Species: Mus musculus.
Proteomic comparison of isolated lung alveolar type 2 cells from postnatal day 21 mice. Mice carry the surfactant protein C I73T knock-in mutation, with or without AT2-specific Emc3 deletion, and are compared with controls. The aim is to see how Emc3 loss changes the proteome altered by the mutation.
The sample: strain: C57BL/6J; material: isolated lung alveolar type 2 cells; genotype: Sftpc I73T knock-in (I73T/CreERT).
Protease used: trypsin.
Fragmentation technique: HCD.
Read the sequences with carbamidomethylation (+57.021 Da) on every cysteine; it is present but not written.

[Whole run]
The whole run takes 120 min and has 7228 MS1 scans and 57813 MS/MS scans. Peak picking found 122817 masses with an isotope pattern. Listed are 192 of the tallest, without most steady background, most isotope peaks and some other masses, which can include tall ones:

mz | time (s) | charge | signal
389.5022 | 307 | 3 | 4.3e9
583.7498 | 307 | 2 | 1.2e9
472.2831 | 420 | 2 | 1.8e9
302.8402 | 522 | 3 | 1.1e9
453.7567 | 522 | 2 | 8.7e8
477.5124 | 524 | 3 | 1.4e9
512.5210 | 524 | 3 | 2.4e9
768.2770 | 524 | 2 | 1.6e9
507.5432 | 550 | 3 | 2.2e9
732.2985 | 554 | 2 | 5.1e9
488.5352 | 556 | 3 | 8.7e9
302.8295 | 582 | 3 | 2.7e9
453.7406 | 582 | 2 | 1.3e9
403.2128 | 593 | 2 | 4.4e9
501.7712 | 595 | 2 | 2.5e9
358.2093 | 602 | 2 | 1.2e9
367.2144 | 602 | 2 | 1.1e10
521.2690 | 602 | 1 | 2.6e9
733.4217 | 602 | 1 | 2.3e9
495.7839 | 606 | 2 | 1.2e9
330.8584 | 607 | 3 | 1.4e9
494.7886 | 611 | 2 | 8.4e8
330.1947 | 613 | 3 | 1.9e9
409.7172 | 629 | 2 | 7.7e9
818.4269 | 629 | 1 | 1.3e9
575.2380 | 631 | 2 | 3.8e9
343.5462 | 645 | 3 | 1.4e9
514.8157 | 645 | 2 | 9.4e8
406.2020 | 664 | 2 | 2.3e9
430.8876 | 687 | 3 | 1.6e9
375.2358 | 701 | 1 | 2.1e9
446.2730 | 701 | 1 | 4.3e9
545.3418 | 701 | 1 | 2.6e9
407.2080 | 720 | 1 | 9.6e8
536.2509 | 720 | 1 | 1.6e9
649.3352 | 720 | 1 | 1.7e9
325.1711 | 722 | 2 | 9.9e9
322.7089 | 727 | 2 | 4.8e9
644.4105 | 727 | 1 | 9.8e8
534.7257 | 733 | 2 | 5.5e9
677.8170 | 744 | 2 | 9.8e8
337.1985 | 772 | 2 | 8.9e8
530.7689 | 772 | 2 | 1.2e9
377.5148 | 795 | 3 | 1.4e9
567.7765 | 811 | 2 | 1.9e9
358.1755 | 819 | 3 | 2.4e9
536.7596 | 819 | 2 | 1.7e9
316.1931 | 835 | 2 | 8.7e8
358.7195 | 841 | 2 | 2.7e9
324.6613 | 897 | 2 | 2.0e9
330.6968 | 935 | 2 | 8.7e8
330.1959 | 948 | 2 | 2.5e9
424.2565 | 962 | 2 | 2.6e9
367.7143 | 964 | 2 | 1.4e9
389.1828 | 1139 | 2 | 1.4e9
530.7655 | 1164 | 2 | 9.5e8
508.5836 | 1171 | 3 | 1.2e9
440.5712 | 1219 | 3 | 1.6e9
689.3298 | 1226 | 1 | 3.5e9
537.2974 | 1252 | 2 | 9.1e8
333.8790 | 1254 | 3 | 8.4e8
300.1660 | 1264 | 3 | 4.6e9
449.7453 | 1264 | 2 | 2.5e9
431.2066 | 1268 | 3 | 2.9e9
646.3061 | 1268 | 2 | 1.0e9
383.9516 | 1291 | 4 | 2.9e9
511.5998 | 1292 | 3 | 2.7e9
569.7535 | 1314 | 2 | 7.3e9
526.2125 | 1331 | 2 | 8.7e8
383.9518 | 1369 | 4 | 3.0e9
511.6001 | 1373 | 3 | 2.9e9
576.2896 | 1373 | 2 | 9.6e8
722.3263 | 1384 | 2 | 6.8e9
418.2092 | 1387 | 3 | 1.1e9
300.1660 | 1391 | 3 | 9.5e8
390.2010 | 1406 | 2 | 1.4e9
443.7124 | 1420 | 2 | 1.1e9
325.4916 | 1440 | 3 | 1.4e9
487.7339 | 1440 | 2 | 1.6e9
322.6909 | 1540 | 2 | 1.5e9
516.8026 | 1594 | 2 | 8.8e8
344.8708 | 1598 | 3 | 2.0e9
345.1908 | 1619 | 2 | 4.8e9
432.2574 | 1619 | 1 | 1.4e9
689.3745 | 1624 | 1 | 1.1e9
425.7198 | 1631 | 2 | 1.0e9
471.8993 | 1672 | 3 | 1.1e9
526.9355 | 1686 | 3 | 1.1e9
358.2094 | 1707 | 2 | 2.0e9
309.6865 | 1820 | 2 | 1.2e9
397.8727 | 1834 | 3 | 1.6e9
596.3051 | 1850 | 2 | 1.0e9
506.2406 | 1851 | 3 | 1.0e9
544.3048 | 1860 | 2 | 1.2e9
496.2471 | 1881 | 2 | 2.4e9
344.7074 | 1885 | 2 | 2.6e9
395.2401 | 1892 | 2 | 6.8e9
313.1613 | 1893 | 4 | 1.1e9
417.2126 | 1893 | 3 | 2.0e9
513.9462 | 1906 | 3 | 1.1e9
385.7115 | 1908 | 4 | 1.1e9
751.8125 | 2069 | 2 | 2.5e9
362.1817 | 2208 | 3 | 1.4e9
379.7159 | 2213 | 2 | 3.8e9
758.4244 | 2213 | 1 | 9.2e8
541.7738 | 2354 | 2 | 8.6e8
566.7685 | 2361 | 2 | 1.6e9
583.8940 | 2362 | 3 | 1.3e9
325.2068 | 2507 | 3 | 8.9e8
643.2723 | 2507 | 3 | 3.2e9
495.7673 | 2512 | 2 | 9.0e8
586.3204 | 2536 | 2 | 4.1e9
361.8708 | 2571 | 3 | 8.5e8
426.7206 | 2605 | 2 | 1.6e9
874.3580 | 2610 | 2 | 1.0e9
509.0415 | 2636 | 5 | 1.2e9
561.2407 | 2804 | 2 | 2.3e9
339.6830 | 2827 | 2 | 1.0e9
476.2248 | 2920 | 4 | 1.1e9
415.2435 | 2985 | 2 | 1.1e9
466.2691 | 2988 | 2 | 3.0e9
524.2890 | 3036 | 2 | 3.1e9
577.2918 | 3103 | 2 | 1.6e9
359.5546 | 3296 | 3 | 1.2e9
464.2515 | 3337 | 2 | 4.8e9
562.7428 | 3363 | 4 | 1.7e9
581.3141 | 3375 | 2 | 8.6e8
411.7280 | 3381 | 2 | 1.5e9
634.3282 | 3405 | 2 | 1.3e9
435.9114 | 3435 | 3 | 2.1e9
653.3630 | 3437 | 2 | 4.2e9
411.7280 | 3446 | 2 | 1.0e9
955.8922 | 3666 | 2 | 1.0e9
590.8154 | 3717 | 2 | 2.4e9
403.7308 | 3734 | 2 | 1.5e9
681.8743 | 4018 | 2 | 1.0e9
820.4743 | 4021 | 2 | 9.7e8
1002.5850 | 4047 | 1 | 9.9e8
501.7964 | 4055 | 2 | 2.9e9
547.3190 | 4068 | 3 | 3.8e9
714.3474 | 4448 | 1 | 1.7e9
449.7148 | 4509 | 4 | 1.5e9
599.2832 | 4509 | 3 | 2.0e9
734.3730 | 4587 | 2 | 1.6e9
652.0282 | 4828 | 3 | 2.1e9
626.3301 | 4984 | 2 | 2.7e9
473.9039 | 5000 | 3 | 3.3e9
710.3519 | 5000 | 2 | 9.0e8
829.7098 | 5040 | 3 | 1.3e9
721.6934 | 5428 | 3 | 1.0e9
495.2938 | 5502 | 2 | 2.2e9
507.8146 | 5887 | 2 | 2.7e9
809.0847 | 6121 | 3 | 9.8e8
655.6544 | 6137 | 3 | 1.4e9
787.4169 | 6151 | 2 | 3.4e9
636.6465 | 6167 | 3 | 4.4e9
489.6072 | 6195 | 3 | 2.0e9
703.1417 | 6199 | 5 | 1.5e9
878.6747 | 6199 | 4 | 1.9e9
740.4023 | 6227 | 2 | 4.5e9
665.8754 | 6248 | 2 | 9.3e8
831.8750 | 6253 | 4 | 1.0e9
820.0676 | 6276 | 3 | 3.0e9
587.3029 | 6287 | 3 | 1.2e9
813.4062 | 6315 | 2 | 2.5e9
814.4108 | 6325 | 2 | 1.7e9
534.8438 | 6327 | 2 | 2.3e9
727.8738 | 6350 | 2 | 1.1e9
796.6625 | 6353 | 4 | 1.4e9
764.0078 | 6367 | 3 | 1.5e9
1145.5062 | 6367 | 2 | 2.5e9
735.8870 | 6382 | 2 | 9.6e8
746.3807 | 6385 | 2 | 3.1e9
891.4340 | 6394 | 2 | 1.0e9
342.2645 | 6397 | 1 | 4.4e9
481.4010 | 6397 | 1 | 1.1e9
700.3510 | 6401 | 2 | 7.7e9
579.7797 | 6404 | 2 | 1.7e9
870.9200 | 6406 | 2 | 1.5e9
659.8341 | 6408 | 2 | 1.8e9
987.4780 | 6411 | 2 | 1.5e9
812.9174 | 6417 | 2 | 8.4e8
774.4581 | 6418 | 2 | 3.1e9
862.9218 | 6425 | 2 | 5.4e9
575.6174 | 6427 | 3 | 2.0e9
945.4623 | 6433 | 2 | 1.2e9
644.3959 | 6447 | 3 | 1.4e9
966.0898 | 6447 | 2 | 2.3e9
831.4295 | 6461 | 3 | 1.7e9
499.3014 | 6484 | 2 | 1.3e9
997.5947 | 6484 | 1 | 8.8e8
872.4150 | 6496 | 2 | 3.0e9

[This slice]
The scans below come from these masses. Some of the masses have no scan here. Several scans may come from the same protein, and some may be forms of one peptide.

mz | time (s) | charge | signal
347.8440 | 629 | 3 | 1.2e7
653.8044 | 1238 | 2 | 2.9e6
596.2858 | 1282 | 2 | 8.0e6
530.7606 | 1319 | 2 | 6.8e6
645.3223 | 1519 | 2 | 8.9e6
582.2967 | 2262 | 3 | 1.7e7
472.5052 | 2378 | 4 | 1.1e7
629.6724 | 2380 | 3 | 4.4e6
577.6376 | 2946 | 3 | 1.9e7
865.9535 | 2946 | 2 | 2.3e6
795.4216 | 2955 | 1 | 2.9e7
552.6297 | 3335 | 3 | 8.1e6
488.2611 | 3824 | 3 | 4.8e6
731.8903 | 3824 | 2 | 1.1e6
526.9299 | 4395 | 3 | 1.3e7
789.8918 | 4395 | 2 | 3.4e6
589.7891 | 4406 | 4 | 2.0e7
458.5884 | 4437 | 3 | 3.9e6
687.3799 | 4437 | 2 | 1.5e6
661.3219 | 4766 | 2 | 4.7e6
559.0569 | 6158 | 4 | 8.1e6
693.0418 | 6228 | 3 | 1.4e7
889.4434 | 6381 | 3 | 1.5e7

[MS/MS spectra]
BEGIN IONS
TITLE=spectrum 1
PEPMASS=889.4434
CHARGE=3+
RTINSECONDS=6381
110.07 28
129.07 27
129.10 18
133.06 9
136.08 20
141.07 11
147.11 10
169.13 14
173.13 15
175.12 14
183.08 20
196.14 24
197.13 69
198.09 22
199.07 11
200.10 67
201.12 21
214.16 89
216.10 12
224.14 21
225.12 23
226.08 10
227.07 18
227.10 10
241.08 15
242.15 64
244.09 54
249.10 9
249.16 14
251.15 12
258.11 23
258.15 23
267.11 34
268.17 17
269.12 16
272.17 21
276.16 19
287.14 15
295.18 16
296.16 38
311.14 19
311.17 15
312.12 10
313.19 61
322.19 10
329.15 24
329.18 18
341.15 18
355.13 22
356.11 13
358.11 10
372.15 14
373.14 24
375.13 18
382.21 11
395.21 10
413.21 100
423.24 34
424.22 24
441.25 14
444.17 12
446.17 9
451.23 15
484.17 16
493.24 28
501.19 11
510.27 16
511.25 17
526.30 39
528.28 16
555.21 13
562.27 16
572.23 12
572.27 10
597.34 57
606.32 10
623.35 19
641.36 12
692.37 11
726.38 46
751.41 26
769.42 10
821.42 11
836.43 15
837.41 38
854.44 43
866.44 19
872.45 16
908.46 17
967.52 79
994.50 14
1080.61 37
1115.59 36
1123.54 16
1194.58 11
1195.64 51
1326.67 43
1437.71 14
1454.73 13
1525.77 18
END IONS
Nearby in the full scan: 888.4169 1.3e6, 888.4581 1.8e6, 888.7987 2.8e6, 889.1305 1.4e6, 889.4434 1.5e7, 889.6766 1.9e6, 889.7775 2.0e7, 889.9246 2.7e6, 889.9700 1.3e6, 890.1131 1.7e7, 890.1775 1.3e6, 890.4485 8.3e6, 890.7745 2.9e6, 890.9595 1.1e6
Best match: QLAQSLQDQEAQMDILQEALHEK (prob. 99%)
From: Ciliary rootlet coiled-coil protein 2 (Crocc2, F6XLV1)
Peaks accounted for: imm. H 110.07, y1-18 129.10, y1 147.11, SL-28 internal 173.13, QS-18 internal 198.09, AQ internal 200.10, SL internal 201.12, a2 214.16, QS internal 216.10, b2-18 224.14, b2-17 225.12, b2 242.15, QD internal 244.09, HE-18 internal 249.10, LH internal 251.15, QE internal 258.11, y2-18 258.15, HE internal 267.11, AQS-18 internal 269.12, y2 276.16, AQS internal 287.14, b3-18 295.18, b3-17 296.16, QEA-18 internal 311.14, QSL-18 internal 311.17, b3 313.19, ALH internal 322.19, QEA internal 329.15, QSL internal 329.18, DQE-18 internal 355.13, QDQ internal 372.15, DQE internal 373.14, QMD internal 375.13, y3-18 395.21, y3 413.21, b4-18 423.24, b4-17 424.22, b4 441.25, DQEA internal 444.17, AQMD internal 446.17, EALH internal 451.23, QDQE internal 501.19, b5-18 510.27, b5-17 511.25, y4 526.30, b5 528.28, y5 597.34, b6-18 623.35, b6 641.36, y6 726.38, b7-18 751.41, b7 769.42, y7-18 836.43, y7-17 837.41, y7 854.44, b8-18 866.44, y8 967.52, b9-18 994.50, y9 1080.61, b10-18 1123.54, b11-18 1194.58, y10 1195.64, y11 1326.67, y12-17 1437.71, y12 1454.73, y13 1525.77

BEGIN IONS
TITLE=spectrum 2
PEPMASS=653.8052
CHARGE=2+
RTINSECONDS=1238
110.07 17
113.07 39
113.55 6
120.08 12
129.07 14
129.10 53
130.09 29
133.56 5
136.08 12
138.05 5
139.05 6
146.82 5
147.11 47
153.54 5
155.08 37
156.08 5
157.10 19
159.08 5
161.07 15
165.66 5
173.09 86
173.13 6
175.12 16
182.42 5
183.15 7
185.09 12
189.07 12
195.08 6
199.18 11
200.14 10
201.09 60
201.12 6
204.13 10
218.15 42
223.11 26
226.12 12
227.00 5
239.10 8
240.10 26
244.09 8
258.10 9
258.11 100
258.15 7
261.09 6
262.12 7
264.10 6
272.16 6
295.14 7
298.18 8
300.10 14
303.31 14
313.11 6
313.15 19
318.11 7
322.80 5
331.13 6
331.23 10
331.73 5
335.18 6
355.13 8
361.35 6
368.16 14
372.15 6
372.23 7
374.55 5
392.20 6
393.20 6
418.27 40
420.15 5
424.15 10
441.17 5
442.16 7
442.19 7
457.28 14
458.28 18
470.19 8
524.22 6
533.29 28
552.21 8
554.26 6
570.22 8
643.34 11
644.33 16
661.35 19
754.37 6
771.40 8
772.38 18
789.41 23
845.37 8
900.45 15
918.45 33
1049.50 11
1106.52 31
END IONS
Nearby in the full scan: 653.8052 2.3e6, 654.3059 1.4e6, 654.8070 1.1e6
Best match: AEGMEQQDSLAK (prob. 99%)
From: Ciliary rootlet coiled-coil protein 2 (Crocc2, F6XLV1)
Peaks accounted for: y1-18 129.10, y1-17 130.09, y1 147.11, GM-28 internal 161.07, a2 173.09, GM internal 189.07, y2-18 200.14, b2 201.09, y2-17 201.12, y2 218.15, b3-18 240.10, QD internal 244.09, b3 258.11, ME internal 261.09, SLA internal 272.16, EGM-18 internal 300.10, QDS-18 internal 313.11, EGM internal 318.11, QDS internal 331.13, y3 331.23, QQD internal 372.15, y4 418.27, y5 533.29, y6-18 643.34, y6-17 644.33, y6 661.35, y7-18 771.40, y7-17 772.38, y7 789.41, y8-18 900.45, y8 918.45, y9 1049.50, y10 1106.52

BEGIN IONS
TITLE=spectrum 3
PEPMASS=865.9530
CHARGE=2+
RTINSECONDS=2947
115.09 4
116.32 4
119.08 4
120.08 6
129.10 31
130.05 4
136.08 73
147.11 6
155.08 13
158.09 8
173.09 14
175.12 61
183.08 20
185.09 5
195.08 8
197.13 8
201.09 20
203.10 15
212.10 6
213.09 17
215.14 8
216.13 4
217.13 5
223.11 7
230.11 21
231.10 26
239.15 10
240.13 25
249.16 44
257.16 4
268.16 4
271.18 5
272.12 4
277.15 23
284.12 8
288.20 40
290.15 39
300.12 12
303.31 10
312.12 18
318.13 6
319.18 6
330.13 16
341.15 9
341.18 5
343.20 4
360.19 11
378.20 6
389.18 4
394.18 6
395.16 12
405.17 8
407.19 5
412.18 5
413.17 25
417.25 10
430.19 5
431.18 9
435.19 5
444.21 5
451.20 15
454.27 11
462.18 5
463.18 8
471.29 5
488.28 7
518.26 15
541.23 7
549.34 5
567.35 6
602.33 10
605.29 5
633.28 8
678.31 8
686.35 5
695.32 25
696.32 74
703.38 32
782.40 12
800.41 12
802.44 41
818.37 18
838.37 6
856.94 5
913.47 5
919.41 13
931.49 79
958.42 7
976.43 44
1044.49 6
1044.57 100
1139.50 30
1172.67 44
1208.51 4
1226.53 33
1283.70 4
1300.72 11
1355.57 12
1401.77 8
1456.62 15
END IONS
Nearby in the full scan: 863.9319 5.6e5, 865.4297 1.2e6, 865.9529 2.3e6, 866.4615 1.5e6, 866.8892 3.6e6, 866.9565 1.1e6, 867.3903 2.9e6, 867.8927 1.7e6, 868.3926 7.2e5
Best match: EAETQKLEVTNAELR (prob. 99%)
From: Ciliary rootlet coiled-coil protein 2 (Crocc2, F6XLV1)
Peaks accounted for: y1-17 158.09, a2 173.09, y1 175.12, b2-18 183.08, b2 201.09, y2-17 271.18, y2 288.20, b3-18 312.12, b3 330.13, b4-18 413.17, y3 417.25, AETQ internal 430.19, b4 431.18, EVTN internal 444.21, TQKL internal 471.29, y4 488.28, b5-18 541.23, y5 602.33, y6-17 686.35, y6 703.38, b7-18 782.40, b7 800.41, y7 802.44, p-18(2+) 856.94, y8-18 913.47, y8 931.49, y9 1044.57, y10 1172.67, y11-17 1283.70, y11 1300.72, y12 1401.77

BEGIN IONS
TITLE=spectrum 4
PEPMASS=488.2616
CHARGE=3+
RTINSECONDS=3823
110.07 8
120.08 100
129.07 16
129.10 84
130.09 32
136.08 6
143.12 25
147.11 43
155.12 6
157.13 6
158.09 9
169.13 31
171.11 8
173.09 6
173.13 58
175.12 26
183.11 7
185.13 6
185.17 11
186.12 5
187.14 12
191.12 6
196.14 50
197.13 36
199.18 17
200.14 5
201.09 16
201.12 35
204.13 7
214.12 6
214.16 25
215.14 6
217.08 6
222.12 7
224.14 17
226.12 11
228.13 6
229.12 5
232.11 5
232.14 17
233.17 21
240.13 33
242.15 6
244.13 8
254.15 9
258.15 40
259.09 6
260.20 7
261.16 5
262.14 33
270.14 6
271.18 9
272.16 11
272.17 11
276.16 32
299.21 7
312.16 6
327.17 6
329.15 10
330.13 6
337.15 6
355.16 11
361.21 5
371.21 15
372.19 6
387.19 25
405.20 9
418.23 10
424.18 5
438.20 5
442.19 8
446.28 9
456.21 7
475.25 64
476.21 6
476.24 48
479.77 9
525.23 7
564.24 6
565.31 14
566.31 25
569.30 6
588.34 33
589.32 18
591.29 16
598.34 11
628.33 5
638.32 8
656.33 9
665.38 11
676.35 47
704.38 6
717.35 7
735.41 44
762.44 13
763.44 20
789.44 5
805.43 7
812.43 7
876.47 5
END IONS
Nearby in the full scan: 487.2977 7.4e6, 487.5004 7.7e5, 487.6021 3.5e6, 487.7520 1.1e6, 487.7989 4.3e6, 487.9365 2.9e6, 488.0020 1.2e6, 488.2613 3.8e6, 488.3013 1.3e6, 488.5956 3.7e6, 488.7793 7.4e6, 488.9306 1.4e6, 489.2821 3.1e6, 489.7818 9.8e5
Best match: EKDTLSLSLAEEK (prob. 99%)
From: Ciliary rootlet coiled-coil protein 2 (Crocc2, F6XLV1)
Peaks accounted for: y1-18 129.10, y1-17 130.09, y1 147.11, b2-18 240.13, SLA-18 internal 254.15, b2 258.15, SLA internal 272.16, y2 276.16, AEE internal 330.13, b3-18 355.16, y3-18 387.19, y3 405.20, b4-18 456.21, y4 476.24, b5-18 569.30, y5 589.32, b6-18 656.33, y6 676.35, y7 789.44, y8 876.47
Apparently also in the isolation window: QIFLGGVDK [z=2] - b2 242.15, y2 262.14, y3 361.21, y4 418.23, y5 475.25, y6 588.34, y7 735.41

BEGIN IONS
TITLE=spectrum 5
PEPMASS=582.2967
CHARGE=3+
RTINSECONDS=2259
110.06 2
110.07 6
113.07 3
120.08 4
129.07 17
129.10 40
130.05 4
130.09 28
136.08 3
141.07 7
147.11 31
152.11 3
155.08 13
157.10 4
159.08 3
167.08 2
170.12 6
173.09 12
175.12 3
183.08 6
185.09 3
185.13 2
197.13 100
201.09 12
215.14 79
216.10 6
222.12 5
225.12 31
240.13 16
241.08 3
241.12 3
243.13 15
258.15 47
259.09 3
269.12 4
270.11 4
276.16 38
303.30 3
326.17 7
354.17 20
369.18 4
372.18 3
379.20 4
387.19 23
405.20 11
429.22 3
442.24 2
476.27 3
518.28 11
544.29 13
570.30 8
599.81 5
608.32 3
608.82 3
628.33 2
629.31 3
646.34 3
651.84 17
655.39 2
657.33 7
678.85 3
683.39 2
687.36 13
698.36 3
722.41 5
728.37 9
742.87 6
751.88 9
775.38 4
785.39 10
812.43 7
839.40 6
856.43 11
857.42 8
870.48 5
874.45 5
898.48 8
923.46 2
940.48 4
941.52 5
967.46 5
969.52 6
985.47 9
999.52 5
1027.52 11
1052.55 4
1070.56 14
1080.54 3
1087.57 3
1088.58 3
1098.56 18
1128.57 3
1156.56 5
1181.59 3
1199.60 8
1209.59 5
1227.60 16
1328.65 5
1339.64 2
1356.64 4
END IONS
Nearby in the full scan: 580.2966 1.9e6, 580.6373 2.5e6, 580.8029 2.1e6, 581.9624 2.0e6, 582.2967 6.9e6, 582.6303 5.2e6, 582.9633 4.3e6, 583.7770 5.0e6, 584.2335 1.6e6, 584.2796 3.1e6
Best match: ELEASQGRVEQLEEK (prob. 99%)
From: Ciliary rootlet coiled-coil protein 2 (Crocc2, F6XLV1)
Peaks accounted for: y1-18 129.10, y1-17 130.09, AS-18 internal 141.07, y1 147.11, AS internal 159.08, EA-28 internal 173.09, EA-18 internal 183.08, EA internal 201.09, a2 215.14, SQ internal 216.10, b2-18 225.12, EE-18 internal 241.08, b2 243.13, y2-18 258.15, EE internal 259.09, y2 276.16, b3-18 354.17, b3 372.18, y3-18 387.19, y3 405.20, y7-17(2+) 429.22, GRVE internal 442.24, y4 518.28, y9(2+) 544.29, y10-17(2+) 599.81, y10(2+) 608.32, y10(2+) isotope 608.82, y5-18 628.33, y5-17 629.31, y5 646.34, y11(2+) 651.84, y12-17(2+) 678.85, y12(2+) 687.36, y13-18(2+) 742.87, y13(2+) 751.88, y6 775.38, y7 874.45, y9 1087.57, y9 isotope 1088.58, a11 1199.60, b11-18 1209.59, b11 1227.60

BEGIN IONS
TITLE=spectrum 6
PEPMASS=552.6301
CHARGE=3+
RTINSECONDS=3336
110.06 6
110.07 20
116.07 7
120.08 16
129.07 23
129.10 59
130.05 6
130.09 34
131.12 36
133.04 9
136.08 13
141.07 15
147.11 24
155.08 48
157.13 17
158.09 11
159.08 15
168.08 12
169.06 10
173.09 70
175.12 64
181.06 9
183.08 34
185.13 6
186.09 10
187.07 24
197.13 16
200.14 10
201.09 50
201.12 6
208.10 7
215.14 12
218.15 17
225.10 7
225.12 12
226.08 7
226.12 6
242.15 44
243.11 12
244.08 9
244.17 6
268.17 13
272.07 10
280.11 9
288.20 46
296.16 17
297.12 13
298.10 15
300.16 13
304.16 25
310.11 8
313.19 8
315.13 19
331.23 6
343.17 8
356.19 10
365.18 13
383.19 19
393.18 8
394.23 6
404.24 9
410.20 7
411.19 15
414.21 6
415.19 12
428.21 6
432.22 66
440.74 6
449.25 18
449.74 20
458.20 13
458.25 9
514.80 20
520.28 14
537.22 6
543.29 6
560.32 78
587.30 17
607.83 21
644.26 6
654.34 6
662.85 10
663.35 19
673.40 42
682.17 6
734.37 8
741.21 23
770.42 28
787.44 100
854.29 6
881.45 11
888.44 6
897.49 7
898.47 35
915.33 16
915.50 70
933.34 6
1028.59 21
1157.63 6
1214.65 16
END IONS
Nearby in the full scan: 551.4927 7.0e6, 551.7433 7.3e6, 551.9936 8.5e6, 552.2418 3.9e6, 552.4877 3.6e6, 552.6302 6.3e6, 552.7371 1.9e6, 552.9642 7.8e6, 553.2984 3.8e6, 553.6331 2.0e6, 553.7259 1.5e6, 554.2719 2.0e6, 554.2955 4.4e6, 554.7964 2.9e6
Best match: EALQGEIQNLKQER (prob. 99%)
From: Ciliary rootlet coiled-coil protein 2 (Crocc2, F6XLV1)
Peaks accounted for: AL-28 internal 157.13, y1-17 158.09, GE-28 internal 159.08, GE-18 internal 169.06, a2 173.09, y1 175.12, b2-18 183.08, AL internal 185.13, QG internal 186.09, GE internal 187.07, b2 201.09, LQ internal 242.15, QN internal 243.11, b3-18 296.16, QGE-18 internal 297.12, GEI internal 300.16, y2 304.16, ALQ internal 313.19, QGE internal 315.13, IQN internal 356.19, y6(2+) 394.23, y3-18 414.21, y3-17 415.19, LQGE internal 428.21, y3 432.22, y7-18(2+) 449.25, y7-17(2+) 449.74, y7(2+) 458.25, y8(2+) 514.80, y4-17 543.29, y4 560.32, y10(2+) 607.83, y11-18(2+) 662.85, y11-17(2+) 663.35, y5 673.40, y6-17 770.42, y6 787.44, y7-18 897.49, y7-17 898.47, y7 915.50, y8 1028.59, y9 1157.63, y10 1214.65

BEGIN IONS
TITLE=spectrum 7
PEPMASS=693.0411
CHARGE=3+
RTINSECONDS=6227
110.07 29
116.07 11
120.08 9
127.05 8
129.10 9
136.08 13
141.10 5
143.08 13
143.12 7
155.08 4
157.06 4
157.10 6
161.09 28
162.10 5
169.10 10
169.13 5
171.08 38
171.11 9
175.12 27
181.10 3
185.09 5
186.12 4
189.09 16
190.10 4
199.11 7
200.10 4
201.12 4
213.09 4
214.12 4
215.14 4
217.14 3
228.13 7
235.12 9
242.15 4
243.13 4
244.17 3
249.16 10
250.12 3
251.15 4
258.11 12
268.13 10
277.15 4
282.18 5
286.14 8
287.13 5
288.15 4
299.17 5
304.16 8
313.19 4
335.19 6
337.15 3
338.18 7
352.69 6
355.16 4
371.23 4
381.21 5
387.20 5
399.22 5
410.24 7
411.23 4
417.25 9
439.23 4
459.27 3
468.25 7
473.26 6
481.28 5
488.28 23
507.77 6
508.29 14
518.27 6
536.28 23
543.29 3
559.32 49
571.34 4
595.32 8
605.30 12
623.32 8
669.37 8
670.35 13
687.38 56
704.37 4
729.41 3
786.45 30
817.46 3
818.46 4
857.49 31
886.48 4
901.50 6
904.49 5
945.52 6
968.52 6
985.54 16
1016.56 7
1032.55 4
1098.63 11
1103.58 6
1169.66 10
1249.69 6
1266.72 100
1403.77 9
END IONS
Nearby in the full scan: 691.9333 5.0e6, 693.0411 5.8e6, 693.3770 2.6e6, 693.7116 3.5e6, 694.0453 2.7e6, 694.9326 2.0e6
Best match: TSSPTSLHPALQAVQAAIER (prob. 99%)
From: Ciliary rootlet coiled-coil protein 2 (Crocc2, F6XLV1)
Peaks accounted for: imm. H 110.07, PA-28 internal 141.10, AA internal 143.08, AV-28 internal 143.12, SP-28 internal 157.10, a2 161.09, PA internal 169.10, b2-18 171.08, AV internal 171.11, y1 175.12, PT-18 internal 181.10, SP internal 185.09, b2 189.09, PT internal 199.11, QA internal 200.10, SL internal 201.12, IE-28 internal 215.14, VQ internal 228.13, HP internal 235.12, LQ internal 242.15, IE internal 243.13, LH internal 251.15, b3-18 258.11, SPT-18 internal 268.13, PAL internal 282.18, SPT internal 286.14, y2-17 287.13, QAV internal 299.17, y2 304.16, ALQ internal 313.19, y6-18(2+) 335.19, SLH internal 338.18, b4-18 355.16, PTSL internal 399.22, PALQ internal 410.24, y3 417.25, TSLH internal 439.23, PALQA internal 481.28, y4 488.28, PTSLH internal 536.28, y5 559.32, y6-18 669.37, y6-17 670.35, y6 687.38, y7 786.45, y8 857.49, y17(2+) 901.50, y9-17 968.52, y9 985.54, y10 1098.63, y11 1169.66, y12-17 1249.69, y12 1266.72, y13 1403.77

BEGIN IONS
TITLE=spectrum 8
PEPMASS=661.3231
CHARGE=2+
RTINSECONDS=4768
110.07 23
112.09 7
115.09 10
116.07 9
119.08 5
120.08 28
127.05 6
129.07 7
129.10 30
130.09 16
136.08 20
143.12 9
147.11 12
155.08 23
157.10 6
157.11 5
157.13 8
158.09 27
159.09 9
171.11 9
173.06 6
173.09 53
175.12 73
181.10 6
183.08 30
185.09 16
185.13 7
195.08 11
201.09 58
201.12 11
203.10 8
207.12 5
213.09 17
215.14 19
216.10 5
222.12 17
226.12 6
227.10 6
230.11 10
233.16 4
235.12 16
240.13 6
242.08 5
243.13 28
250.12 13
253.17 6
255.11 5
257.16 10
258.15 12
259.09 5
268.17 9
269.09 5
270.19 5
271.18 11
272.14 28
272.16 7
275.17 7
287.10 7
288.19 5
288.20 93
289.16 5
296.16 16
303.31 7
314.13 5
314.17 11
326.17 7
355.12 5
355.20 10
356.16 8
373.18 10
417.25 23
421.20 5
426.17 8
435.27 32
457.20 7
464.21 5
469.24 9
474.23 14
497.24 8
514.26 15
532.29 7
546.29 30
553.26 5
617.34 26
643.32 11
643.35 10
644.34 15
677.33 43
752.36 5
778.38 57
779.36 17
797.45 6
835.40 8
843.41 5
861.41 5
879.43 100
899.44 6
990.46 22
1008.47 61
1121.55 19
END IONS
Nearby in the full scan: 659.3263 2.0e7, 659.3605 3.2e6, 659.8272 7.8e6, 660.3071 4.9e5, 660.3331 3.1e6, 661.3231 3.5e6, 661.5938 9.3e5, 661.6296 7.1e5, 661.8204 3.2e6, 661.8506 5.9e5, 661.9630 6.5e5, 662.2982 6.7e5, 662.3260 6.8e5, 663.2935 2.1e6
Best match: EALETTMEELR (prob. 99%)
From: Ciliary rootlet coiled-coil protein 2 (Crocc2, F6XLV1)
Peaks accounted for: imm. R-17 112.09, y1-18 157.11, AL-28 internal 157.13, y1-17 158.09, a2 173.09, y1 175.12, b2-18 183.08, TT-18 internal 185.09, AL internal 185.13, b2 201.09, TT internal 203.10, LE-28 internal 215.14, LE internal 243.13, EE internal 259.09, y2-18 270.19, y2-17 271.18, y2 288.20, b3-18 296.16, b3 314.17, y3 417.25, y4 546.29, y5 677.33, y6 778.38, y7-18 861.41, y7 879.43, y8-18 990.46, y8 1008.47, y9 1121.55

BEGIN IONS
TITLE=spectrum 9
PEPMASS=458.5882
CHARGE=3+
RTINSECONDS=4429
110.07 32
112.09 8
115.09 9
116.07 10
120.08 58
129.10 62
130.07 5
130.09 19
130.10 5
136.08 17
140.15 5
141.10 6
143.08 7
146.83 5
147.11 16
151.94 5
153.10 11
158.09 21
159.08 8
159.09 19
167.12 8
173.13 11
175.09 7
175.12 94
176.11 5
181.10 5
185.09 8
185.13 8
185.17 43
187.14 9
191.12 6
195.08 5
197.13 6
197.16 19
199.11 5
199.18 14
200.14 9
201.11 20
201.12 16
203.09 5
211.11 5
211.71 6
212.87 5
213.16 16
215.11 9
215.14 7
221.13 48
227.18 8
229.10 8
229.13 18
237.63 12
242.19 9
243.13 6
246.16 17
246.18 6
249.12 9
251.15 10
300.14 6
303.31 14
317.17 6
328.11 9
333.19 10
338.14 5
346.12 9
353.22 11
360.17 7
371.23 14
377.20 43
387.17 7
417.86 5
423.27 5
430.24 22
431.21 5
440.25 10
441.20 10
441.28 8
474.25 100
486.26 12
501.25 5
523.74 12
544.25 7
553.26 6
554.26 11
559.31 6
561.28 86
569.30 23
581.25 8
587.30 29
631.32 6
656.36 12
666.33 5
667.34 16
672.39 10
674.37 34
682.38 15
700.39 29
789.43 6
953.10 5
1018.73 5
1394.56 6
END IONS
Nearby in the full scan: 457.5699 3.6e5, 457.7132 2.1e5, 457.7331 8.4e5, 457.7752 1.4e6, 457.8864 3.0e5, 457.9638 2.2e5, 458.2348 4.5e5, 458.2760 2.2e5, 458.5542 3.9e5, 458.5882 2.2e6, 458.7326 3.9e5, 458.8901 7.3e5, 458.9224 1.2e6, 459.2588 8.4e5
Best match: KLEDTILSPMAR (prob. 99%)
From: Ciliary rootlet coiled-coil protein 2 (Crocc2, F6XLV1)
Peaks accounted for: imm. R-17 112.09, y1-17 158.09, y1 175.12, y2-17 229.13, y4(2+) 237.63, b2 242.19, y2 246.16, PMA internal 300.14, EDT-18 internal 328.11, EDT internal 346.12, b3-18 353.22, y3-17 360.17, b3 371.23, y3 377.20, SPMA internal 387.17, y4 474.25, b4 486.26, y5-17 544.25, a5 559.31, y5 561.28, b5-18 569.30, b5 587.30, y6-18 656.36, a6 672.39, y6 674.37, b6-18 682.38, b6 700.39

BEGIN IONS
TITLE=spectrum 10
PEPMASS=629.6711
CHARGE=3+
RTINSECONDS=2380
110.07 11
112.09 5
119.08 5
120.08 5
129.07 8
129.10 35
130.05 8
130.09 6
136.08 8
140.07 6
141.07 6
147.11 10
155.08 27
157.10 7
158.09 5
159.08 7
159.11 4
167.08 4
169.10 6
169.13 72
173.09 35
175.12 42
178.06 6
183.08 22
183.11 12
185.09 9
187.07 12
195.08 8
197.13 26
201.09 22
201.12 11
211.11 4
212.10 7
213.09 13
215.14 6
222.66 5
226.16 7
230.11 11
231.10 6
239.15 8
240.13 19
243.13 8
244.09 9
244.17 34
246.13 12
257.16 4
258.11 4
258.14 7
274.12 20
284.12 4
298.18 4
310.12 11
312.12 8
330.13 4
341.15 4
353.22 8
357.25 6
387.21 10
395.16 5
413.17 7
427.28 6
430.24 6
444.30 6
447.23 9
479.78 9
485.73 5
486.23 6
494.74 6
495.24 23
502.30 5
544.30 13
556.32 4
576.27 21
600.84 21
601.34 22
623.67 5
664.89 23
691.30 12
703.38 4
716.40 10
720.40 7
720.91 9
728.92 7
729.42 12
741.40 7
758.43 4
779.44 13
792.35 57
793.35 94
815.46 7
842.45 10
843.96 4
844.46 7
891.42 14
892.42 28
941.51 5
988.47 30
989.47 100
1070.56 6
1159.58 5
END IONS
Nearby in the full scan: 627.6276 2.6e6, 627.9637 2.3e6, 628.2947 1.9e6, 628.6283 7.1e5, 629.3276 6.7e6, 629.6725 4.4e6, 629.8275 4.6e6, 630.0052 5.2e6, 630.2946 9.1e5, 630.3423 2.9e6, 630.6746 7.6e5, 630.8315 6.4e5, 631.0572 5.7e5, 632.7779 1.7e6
Compared with scan 3, the neutral mass is about 156.10 Da heavier. Recurring here: that scan's b2, b3 and y1. Shifted by that mass: that scan's y2 to 444.30 (y3 here), y5 to 758.43 (y6 here).
Best match: EAETQKLEVTNAELRR (prob. 99%)
From: Ciliary rootlet coiled-coil protein 2 (Crocc2, F6XLV1)
Peaks accounted for: imm. R-17 112.09, y1-17 158.09, a2 173.09, y1 175.12, b2-18 183.08, b2 201.09, y3(2+) 222.66, b3-18 312.12, b3 330.13, b4-18 413.17, y3-17 427.28, y7(2+) 430.24, y3 444.30, y8(2+) 479.78, y9(2+) 544.30, y4-17 556.32, y10(2+) 600.84, y10(2+) isotope 601.34, p-18(3+) 623.67, y11(2+) 664.89, y12-17(2+) 720.40, y12-17(2+) isotope 720.91, y12(2+) 728.92, y12(2+) isotope 729.42, y6-17 741.40, y6 758.43, y13(2+) 779.44, y7-17 842.45, y14(2+) 843.96, y14(2+) isotope 844.46, y8-17 941.51, y9-17 1070.56
Apparently also in the isolation window: VGIPVTDENGTR [z=2] - b2 157.10, y4 447.23, y5 576.27, y6 691.30, y7 792.35, y8 891.42, y9 988.47

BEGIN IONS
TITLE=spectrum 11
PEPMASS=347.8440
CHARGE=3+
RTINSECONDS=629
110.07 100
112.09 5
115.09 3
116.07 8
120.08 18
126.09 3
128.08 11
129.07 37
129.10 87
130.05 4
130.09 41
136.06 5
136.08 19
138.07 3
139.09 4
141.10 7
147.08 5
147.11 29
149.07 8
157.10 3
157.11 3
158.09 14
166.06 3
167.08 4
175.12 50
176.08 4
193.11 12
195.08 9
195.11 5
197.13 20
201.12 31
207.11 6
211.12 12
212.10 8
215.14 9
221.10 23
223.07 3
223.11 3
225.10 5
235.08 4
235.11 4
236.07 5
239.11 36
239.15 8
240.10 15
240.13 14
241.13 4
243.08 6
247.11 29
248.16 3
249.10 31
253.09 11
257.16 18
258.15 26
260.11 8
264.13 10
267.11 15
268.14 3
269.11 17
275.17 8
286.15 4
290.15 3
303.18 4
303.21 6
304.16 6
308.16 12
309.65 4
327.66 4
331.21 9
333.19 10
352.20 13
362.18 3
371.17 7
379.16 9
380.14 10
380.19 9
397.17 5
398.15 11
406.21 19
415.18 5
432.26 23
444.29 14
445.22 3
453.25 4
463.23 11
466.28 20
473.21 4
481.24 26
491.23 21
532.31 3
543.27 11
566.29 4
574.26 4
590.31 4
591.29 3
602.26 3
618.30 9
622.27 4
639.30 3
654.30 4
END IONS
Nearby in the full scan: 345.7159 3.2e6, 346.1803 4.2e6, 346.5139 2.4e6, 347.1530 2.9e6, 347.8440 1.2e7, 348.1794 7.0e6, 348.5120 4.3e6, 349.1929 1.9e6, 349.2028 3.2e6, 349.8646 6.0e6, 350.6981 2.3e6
Best match: QQLEHMQK (prob. 99%)
From: Ciliary rootlet coiled-coil protein 2 (Crocc2, F6XLV1)
Peaks accounted for: imm. H 110.07, y1-18 129.10, y1-17 130.09, y1 147.11, b2-18 239.11, b2-17 240.10, y2-18 257.16, y2-17 258.15, y2 275.17, b5-18(2+) 309.65, y5-18(2+) 327.66, b3-18 352.20, LEH-18 internal 362.18, EHM-18 internal 380.14, LEH internal 380.19, HMQ internal 397.17, EHM internal 398.15, y3 406.21, b4-18 481.24, y4 543.27, b5-18 618.30, y5-18 654.30

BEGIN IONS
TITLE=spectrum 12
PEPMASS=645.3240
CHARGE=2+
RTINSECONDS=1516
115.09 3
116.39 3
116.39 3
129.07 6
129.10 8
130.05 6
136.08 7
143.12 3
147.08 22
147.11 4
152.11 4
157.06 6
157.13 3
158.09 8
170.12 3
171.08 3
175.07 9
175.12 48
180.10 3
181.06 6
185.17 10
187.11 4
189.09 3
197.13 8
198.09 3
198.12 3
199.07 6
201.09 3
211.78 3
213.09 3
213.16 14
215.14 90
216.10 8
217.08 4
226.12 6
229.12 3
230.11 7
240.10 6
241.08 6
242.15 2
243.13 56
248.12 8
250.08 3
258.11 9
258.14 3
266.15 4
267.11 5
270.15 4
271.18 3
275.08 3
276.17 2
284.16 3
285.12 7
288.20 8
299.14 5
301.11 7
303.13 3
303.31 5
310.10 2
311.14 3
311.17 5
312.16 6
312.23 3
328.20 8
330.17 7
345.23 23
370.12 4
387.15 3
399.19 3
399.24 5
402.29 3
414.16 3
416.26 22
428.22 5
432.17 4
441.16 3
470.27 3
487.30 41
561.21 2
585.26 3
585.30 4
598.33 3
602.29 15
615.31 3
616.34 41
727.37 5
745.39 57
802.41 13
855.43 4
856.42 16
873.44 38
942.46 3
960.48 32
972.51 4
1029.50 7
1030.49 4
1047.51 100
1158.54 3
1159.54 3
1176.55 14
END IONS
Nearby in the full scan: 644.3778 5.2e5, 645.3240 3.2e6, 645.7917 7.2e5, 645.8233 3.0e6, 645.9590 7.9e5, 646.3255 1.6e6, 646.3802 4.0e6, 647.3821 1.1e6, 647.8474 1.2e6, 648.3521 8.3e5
Best match: LESSQEEAAGLR (prob. 99%)
From: Ciliary rootlet coiled-coil protein 2 (Crocc2, F6XLV1)
Peaks accounted for: AG internal 129.07, SS-28 internal 147.08, SS-18 internal 157.06, y1-17 158.09, SS internal 175.07, y1 175.12, ES-28 internal 189.09, SQ-18 internal 198.09, ES-18 internal 199.07, EA internal 201.09, a2 215.14, SQ internal 216.10, ES internal 217.08, QE-28 internal 230.11, QE-18 internal 240.10, AGL internal 242.15, b2 243.13, QE internal 258.11, y2-17 271.18, SSQ-18 internal 285.12, y2 288.20, SSQ internal 303.13, b3-18 312.16, y3-17 328.20, b3 330.17, y3 345.23, QEE internal 387.15, b4-18 399.19, y4-17 399.24, y4 416.26, y8-18(2+) 428.22, ESSQ internal 432.17, y5-17 470.27, y5 487.30, y6-18 598.33, y6 616.34, y7-18 727.37, y7 745.39, y8-18 855.43, y8-17 856.42, y8 873.44, y9-18 942.46, y9 960.48, y10-18 1029.50, y10-17 1030.49, y10 1047.51, y11-18 1158.54, y11-18 isotope 1159.54, y11 1176.55

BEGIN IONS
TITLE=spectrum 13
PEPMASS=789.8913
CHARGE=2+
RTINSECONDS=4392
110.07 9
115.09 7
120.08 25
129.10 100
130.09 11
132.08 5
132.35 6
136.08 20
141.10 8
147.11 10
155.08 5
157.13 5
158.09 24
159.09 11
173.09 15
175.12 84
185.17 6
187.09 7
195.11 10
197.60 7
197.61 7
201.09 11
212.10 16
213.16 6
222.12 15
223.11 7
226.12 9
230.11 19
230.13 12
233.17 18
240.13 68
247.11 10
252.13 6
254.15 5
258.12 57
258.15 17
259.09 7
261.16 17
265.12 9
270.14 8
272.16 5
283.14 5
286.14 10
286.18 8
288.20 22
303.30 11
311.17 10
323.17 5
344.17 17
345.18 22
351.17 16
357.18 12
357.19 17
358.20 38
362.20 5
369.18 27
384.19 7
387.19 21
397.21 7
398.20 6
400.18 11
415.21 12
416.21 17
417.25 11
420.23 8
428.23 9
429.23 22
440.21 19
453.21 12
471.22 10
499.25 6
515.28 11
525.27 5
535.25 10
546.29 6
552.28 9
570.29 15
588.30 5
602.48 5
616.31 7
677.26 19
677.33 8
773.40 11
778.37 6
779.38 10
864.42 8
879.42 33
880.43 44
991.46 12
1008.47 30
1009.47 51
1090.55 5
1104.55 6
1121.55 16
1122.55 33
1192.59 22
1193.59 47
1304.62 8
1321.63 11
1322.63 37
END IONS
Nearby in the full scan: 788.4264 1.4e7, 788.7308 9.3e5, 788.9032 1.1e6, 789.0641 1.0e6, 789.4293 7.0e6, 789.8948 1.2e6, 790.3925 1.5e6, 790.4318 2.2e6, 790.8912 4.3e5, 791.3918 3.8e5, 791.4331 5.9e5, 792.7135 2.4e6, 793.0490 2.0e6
Relative to scan 8, this peptide measures about 257.14 Da heavier. Shared peaks include scan 8's y2, y3, y4, y5, y6, y7, y8 and y9.
Best match: EKEALETTMEELR (prob. 99%)
From: Ciliary rootlet coiled-coil protein 2 (Crocc2, F6XLV1)
Peaks accounted for: y1-17 158.09, y1 175.12, b2-18 240.13, b2 258.15, y2 288.20, b3-18 369.18, b3 387.19, y3 417.25, y7(2+) 440.21, y4 546.29, y9-18(2+) 552.28, y5 677.33, y6 778.37, y7 879.42, y8 1008.47, y9 1121.55, y10 1192.59, y11 1321.63

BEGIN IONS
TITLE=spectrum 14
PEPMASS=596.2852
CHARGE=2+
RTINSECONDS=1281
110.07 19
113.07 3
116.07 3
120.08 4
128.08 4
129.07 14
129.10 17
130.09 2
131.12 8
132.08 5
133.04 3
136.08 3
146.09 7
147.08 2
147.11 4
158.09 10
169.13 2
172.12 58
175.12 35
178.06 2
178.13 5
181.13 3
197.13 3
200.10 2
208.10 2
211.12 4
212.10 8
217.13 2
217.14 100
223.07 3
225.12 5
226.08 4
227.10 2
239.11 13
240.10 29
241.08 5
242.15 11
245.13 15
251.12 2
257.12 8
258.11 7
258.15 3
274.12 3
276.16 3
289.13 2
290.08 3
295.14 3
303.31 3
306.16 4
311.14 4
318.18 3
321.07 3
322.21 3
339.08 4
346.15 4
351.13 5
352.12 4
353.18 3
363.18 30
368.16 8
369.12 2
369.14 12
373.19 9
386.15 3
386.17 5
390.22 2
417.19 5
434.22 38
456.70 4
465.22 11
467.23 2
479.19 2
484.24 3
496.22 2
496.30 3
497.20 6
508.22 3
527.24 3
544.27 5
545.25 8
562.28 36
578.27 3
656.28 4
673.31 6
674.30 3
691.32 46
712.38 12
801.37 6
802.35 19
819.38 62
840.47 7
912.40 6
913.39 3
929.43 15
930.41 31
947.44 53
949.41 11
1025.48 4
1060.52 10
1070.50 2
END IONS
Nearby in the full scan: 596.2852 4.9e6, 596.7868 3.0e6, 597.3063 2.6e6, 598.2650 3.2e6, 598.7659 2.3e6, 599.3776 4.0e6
Best match: MLQQEQAGMR (prob. 99%)
From: Ciliary rootlet coiled-coil protein 2 (Crocc2, F6XLV1)
Peaks accounted for: AG internal 129.07, y1-17 158.09, y1 175.12, QA internal 200.10, a2 217.14, QE-18 internal 240.10, LQ internal 242.15, b2 245.13, QQ internal 257.12, QE internal 258.11, y2-17 289.13, y2 306.16, y3-17 346.15, y3 363.18, QQE-18 internal 368.16, b3 373.19, QQE internal 386.17, y4-17 417.19, y4 434.22, y8-18(2+) 465.22, y5-17 545.25, y5 562.28, y6-18 673.31, y6-17 674.30, y6 691.32, y7-18 801.37, y7-17 802.35, y7 819.38, y8-18 929.43, y8-17 930.41, y8 947.44, y9 1060.52

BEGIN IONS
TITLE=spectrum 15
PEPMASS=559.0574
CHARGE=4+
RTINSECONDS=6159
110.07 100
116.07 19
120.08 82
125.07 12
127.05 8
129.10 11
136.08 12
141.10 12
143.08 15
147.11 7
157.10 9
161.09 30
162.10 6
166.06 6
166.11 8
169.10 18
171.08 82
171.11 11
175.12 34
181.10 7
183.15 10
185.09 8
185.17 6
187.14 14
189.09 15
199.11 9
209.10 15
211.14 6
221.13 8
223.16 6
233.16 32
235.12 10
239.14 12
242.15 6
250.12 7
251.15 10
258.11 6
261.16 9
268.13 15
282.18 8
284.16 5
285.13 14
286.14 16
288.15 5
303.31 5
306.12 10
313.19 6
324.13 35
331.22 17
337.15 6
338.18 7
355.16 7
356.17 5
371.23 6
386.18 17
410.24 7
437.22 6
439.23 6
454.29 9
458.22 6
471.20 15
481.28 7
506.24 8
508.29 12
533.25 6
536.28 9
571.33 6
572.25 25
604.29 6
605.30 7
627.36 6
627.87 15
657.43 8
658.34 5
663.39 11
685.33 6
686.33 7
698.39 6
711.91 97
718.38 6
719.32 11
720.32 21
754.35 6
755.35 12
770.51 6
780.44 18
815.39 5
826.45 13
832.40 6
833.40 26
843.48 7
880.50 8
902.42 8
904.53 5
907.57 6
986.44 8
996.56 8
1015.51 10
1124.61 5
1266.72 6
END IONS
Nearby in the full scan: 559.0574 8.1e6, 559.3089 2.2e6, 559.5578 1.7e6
Compared with scan 7, this peptide measures about 156.10 Da heavier. Shared peaks include that scan's b2 and y1. Shifted by that mass: scan 7's y6 to 843.48 (y7 here).
Best match: TSSPTSLHPALQAVQAAIERR (prob. 99%)
From: Ciliary rootlet coiled-coil protein 2 (Crocc2, F6XLV1)
Peaks accounted for: imm. H 110.07, a2 161.09, y2(2+) 166.11, b2-18 171.08, y1 175.12, b2 189.09, b3-18 258.11, SPT-18 internal 268.13, PAL internal 282.18, SPT internal 286.14, ALQ internal 313.19, y2 331.22, SLH internal 338.18, b4-18 355.16, PALQ internal 410.24, TSLH internal 439.23, PALQA internal 481.28, PTSLH internal 536.28, y10(2+) 571.33, y5-17 627.36, y11(2+) 627.87, y12(2+) 663.39, y6-17 698.39, y13(2+) 711.91, y14(2+) 780.44, y7-17 826.45, y7 843.48, y16(2+) 880.50, y9-17 996.56, y10-17 1124.61

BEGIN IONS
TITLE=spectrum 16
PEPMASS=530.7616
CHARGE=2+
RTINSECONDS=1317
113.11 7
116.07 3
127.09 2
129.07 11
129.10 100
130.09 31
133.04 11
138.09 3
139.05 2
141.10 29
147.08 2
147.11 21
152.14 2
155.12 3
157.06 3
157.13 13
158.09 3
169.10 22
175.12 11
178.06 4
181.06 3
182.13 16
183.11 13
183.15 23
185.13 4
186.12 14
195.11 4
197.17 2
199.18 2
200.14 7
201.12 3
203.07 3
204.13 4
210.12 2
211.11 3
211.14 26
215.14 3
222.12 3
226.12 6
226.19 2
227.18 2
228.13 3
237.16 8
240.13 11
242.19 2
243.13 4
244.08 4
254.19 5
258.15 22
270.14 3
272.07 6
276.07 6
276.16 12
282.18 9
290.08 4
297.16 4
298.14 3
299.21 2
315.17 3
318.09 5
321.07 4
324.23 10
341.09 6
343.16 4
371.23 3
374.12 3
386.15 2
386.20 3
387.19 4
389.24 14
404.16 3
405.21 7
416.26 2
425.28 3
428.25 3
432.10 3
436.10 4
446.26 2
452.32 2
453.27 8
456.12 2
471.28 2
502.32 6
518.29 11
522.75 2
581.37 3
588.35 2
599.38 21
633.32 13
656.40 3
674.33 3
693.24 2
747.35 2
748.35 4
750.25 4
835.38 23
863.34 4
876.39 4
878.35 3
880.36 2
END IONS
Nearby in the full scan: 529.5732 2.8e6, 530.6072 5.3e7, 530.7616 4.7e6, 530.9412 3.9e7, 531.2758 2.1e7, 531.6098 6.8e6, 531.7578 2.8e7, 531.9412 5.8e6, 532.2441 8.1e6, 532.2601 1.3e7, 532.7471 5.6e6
Best match: ALEDEVQEK (prob. 98%)
From: Ciliary rootlet coiled-coil protein 2 (Crocc2, F6XLV1)
Peaks accounted for: y1-18 129.10, y1-17 130.09, y1 147.11, a2 157.13, b2 185.13, y2-18 258.15, y2 276.16, y3-18 386.20, y3-17 387.19, y6 747.35, y7 876.39
Apparently also in the isolation window: QVSDDLTER [z=2] - y1 175.12, b2 228.13, b3 315.17, y3 405.21, y4 518.29, y5 633.32, y6 748.35, y7 835.38

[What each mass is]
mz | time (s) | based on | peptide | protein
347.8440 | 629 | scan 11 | QQLEHMQK | Crocc2
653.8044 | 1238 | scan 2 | AEGMEQQDSLAK | Crocc2
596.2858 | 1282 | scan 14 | MLQQEQAGMR | Crocc2
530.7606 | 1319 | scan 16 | ALEDEVQEK | Crocc2
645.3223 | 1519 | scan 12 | LESSQEEAAGLR | Crocc2
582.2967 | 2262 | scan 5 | ELEASQGRVEQLEEK | Crocc2
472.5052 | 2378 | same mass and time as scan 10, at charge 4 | EAETQKLEVTNAELRR | Crocc2
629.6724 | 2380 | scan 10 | EAETQKLEVTNAELRR | Crocc2
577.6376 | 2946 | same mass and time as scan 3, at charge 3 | EAETQKLEVTNAELR | Crocc2
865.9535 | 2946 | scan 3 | EAETQKLEVTNAELR | Crocc2
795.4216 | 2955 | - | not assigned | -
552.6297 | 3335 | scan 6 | EALQGEIQNLKQER | Crocc2
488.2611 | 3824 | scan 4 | EKDTLSLSLAEEK | Crocc2
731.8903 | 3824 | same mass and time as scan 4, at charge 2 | EKDTLSLSLAEEK | Crocc2
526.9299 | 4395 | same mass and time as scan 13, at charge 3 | EKEALETTMEELR | Crocc2
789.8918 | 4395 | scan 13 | EKEALETTMEELR | Crocc2
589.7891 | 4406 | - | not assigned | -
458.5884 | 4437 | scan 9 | KLEDTILSPMAR | Crocc2
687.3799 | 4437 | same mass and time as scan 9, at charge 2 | KLEDTILSPMAR | Crocc2
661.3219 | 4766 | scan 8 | EALETTMEELR | Crocc2
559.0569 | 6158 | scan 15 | TSSPTSLHPALQAVQAAIERR | Crocc2
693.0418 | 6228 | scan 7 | TSSPTSLHPALQAVQAAIER | Crocc2
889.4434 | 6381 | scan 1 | QLAQSLQDQEAQMDILQEALHEK | Crocc2

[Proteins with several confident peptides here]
- Scans 1, 2, 3, 4, 5, 6, 7, 8, 9, 10, 11, 12, 13, 14, 15 and 16: 16 peptides of Ciliary rootlet coiled-coil protein 2 (Crocc2, F6XLV1). These scans cover residues 27-38, 175-182, 416-436, 447-458, 509-521, 528-543, 565-579, 634-645, 680-689, 754-776, 906-918, 940-953 and 1094-1102 of its 1638 residues.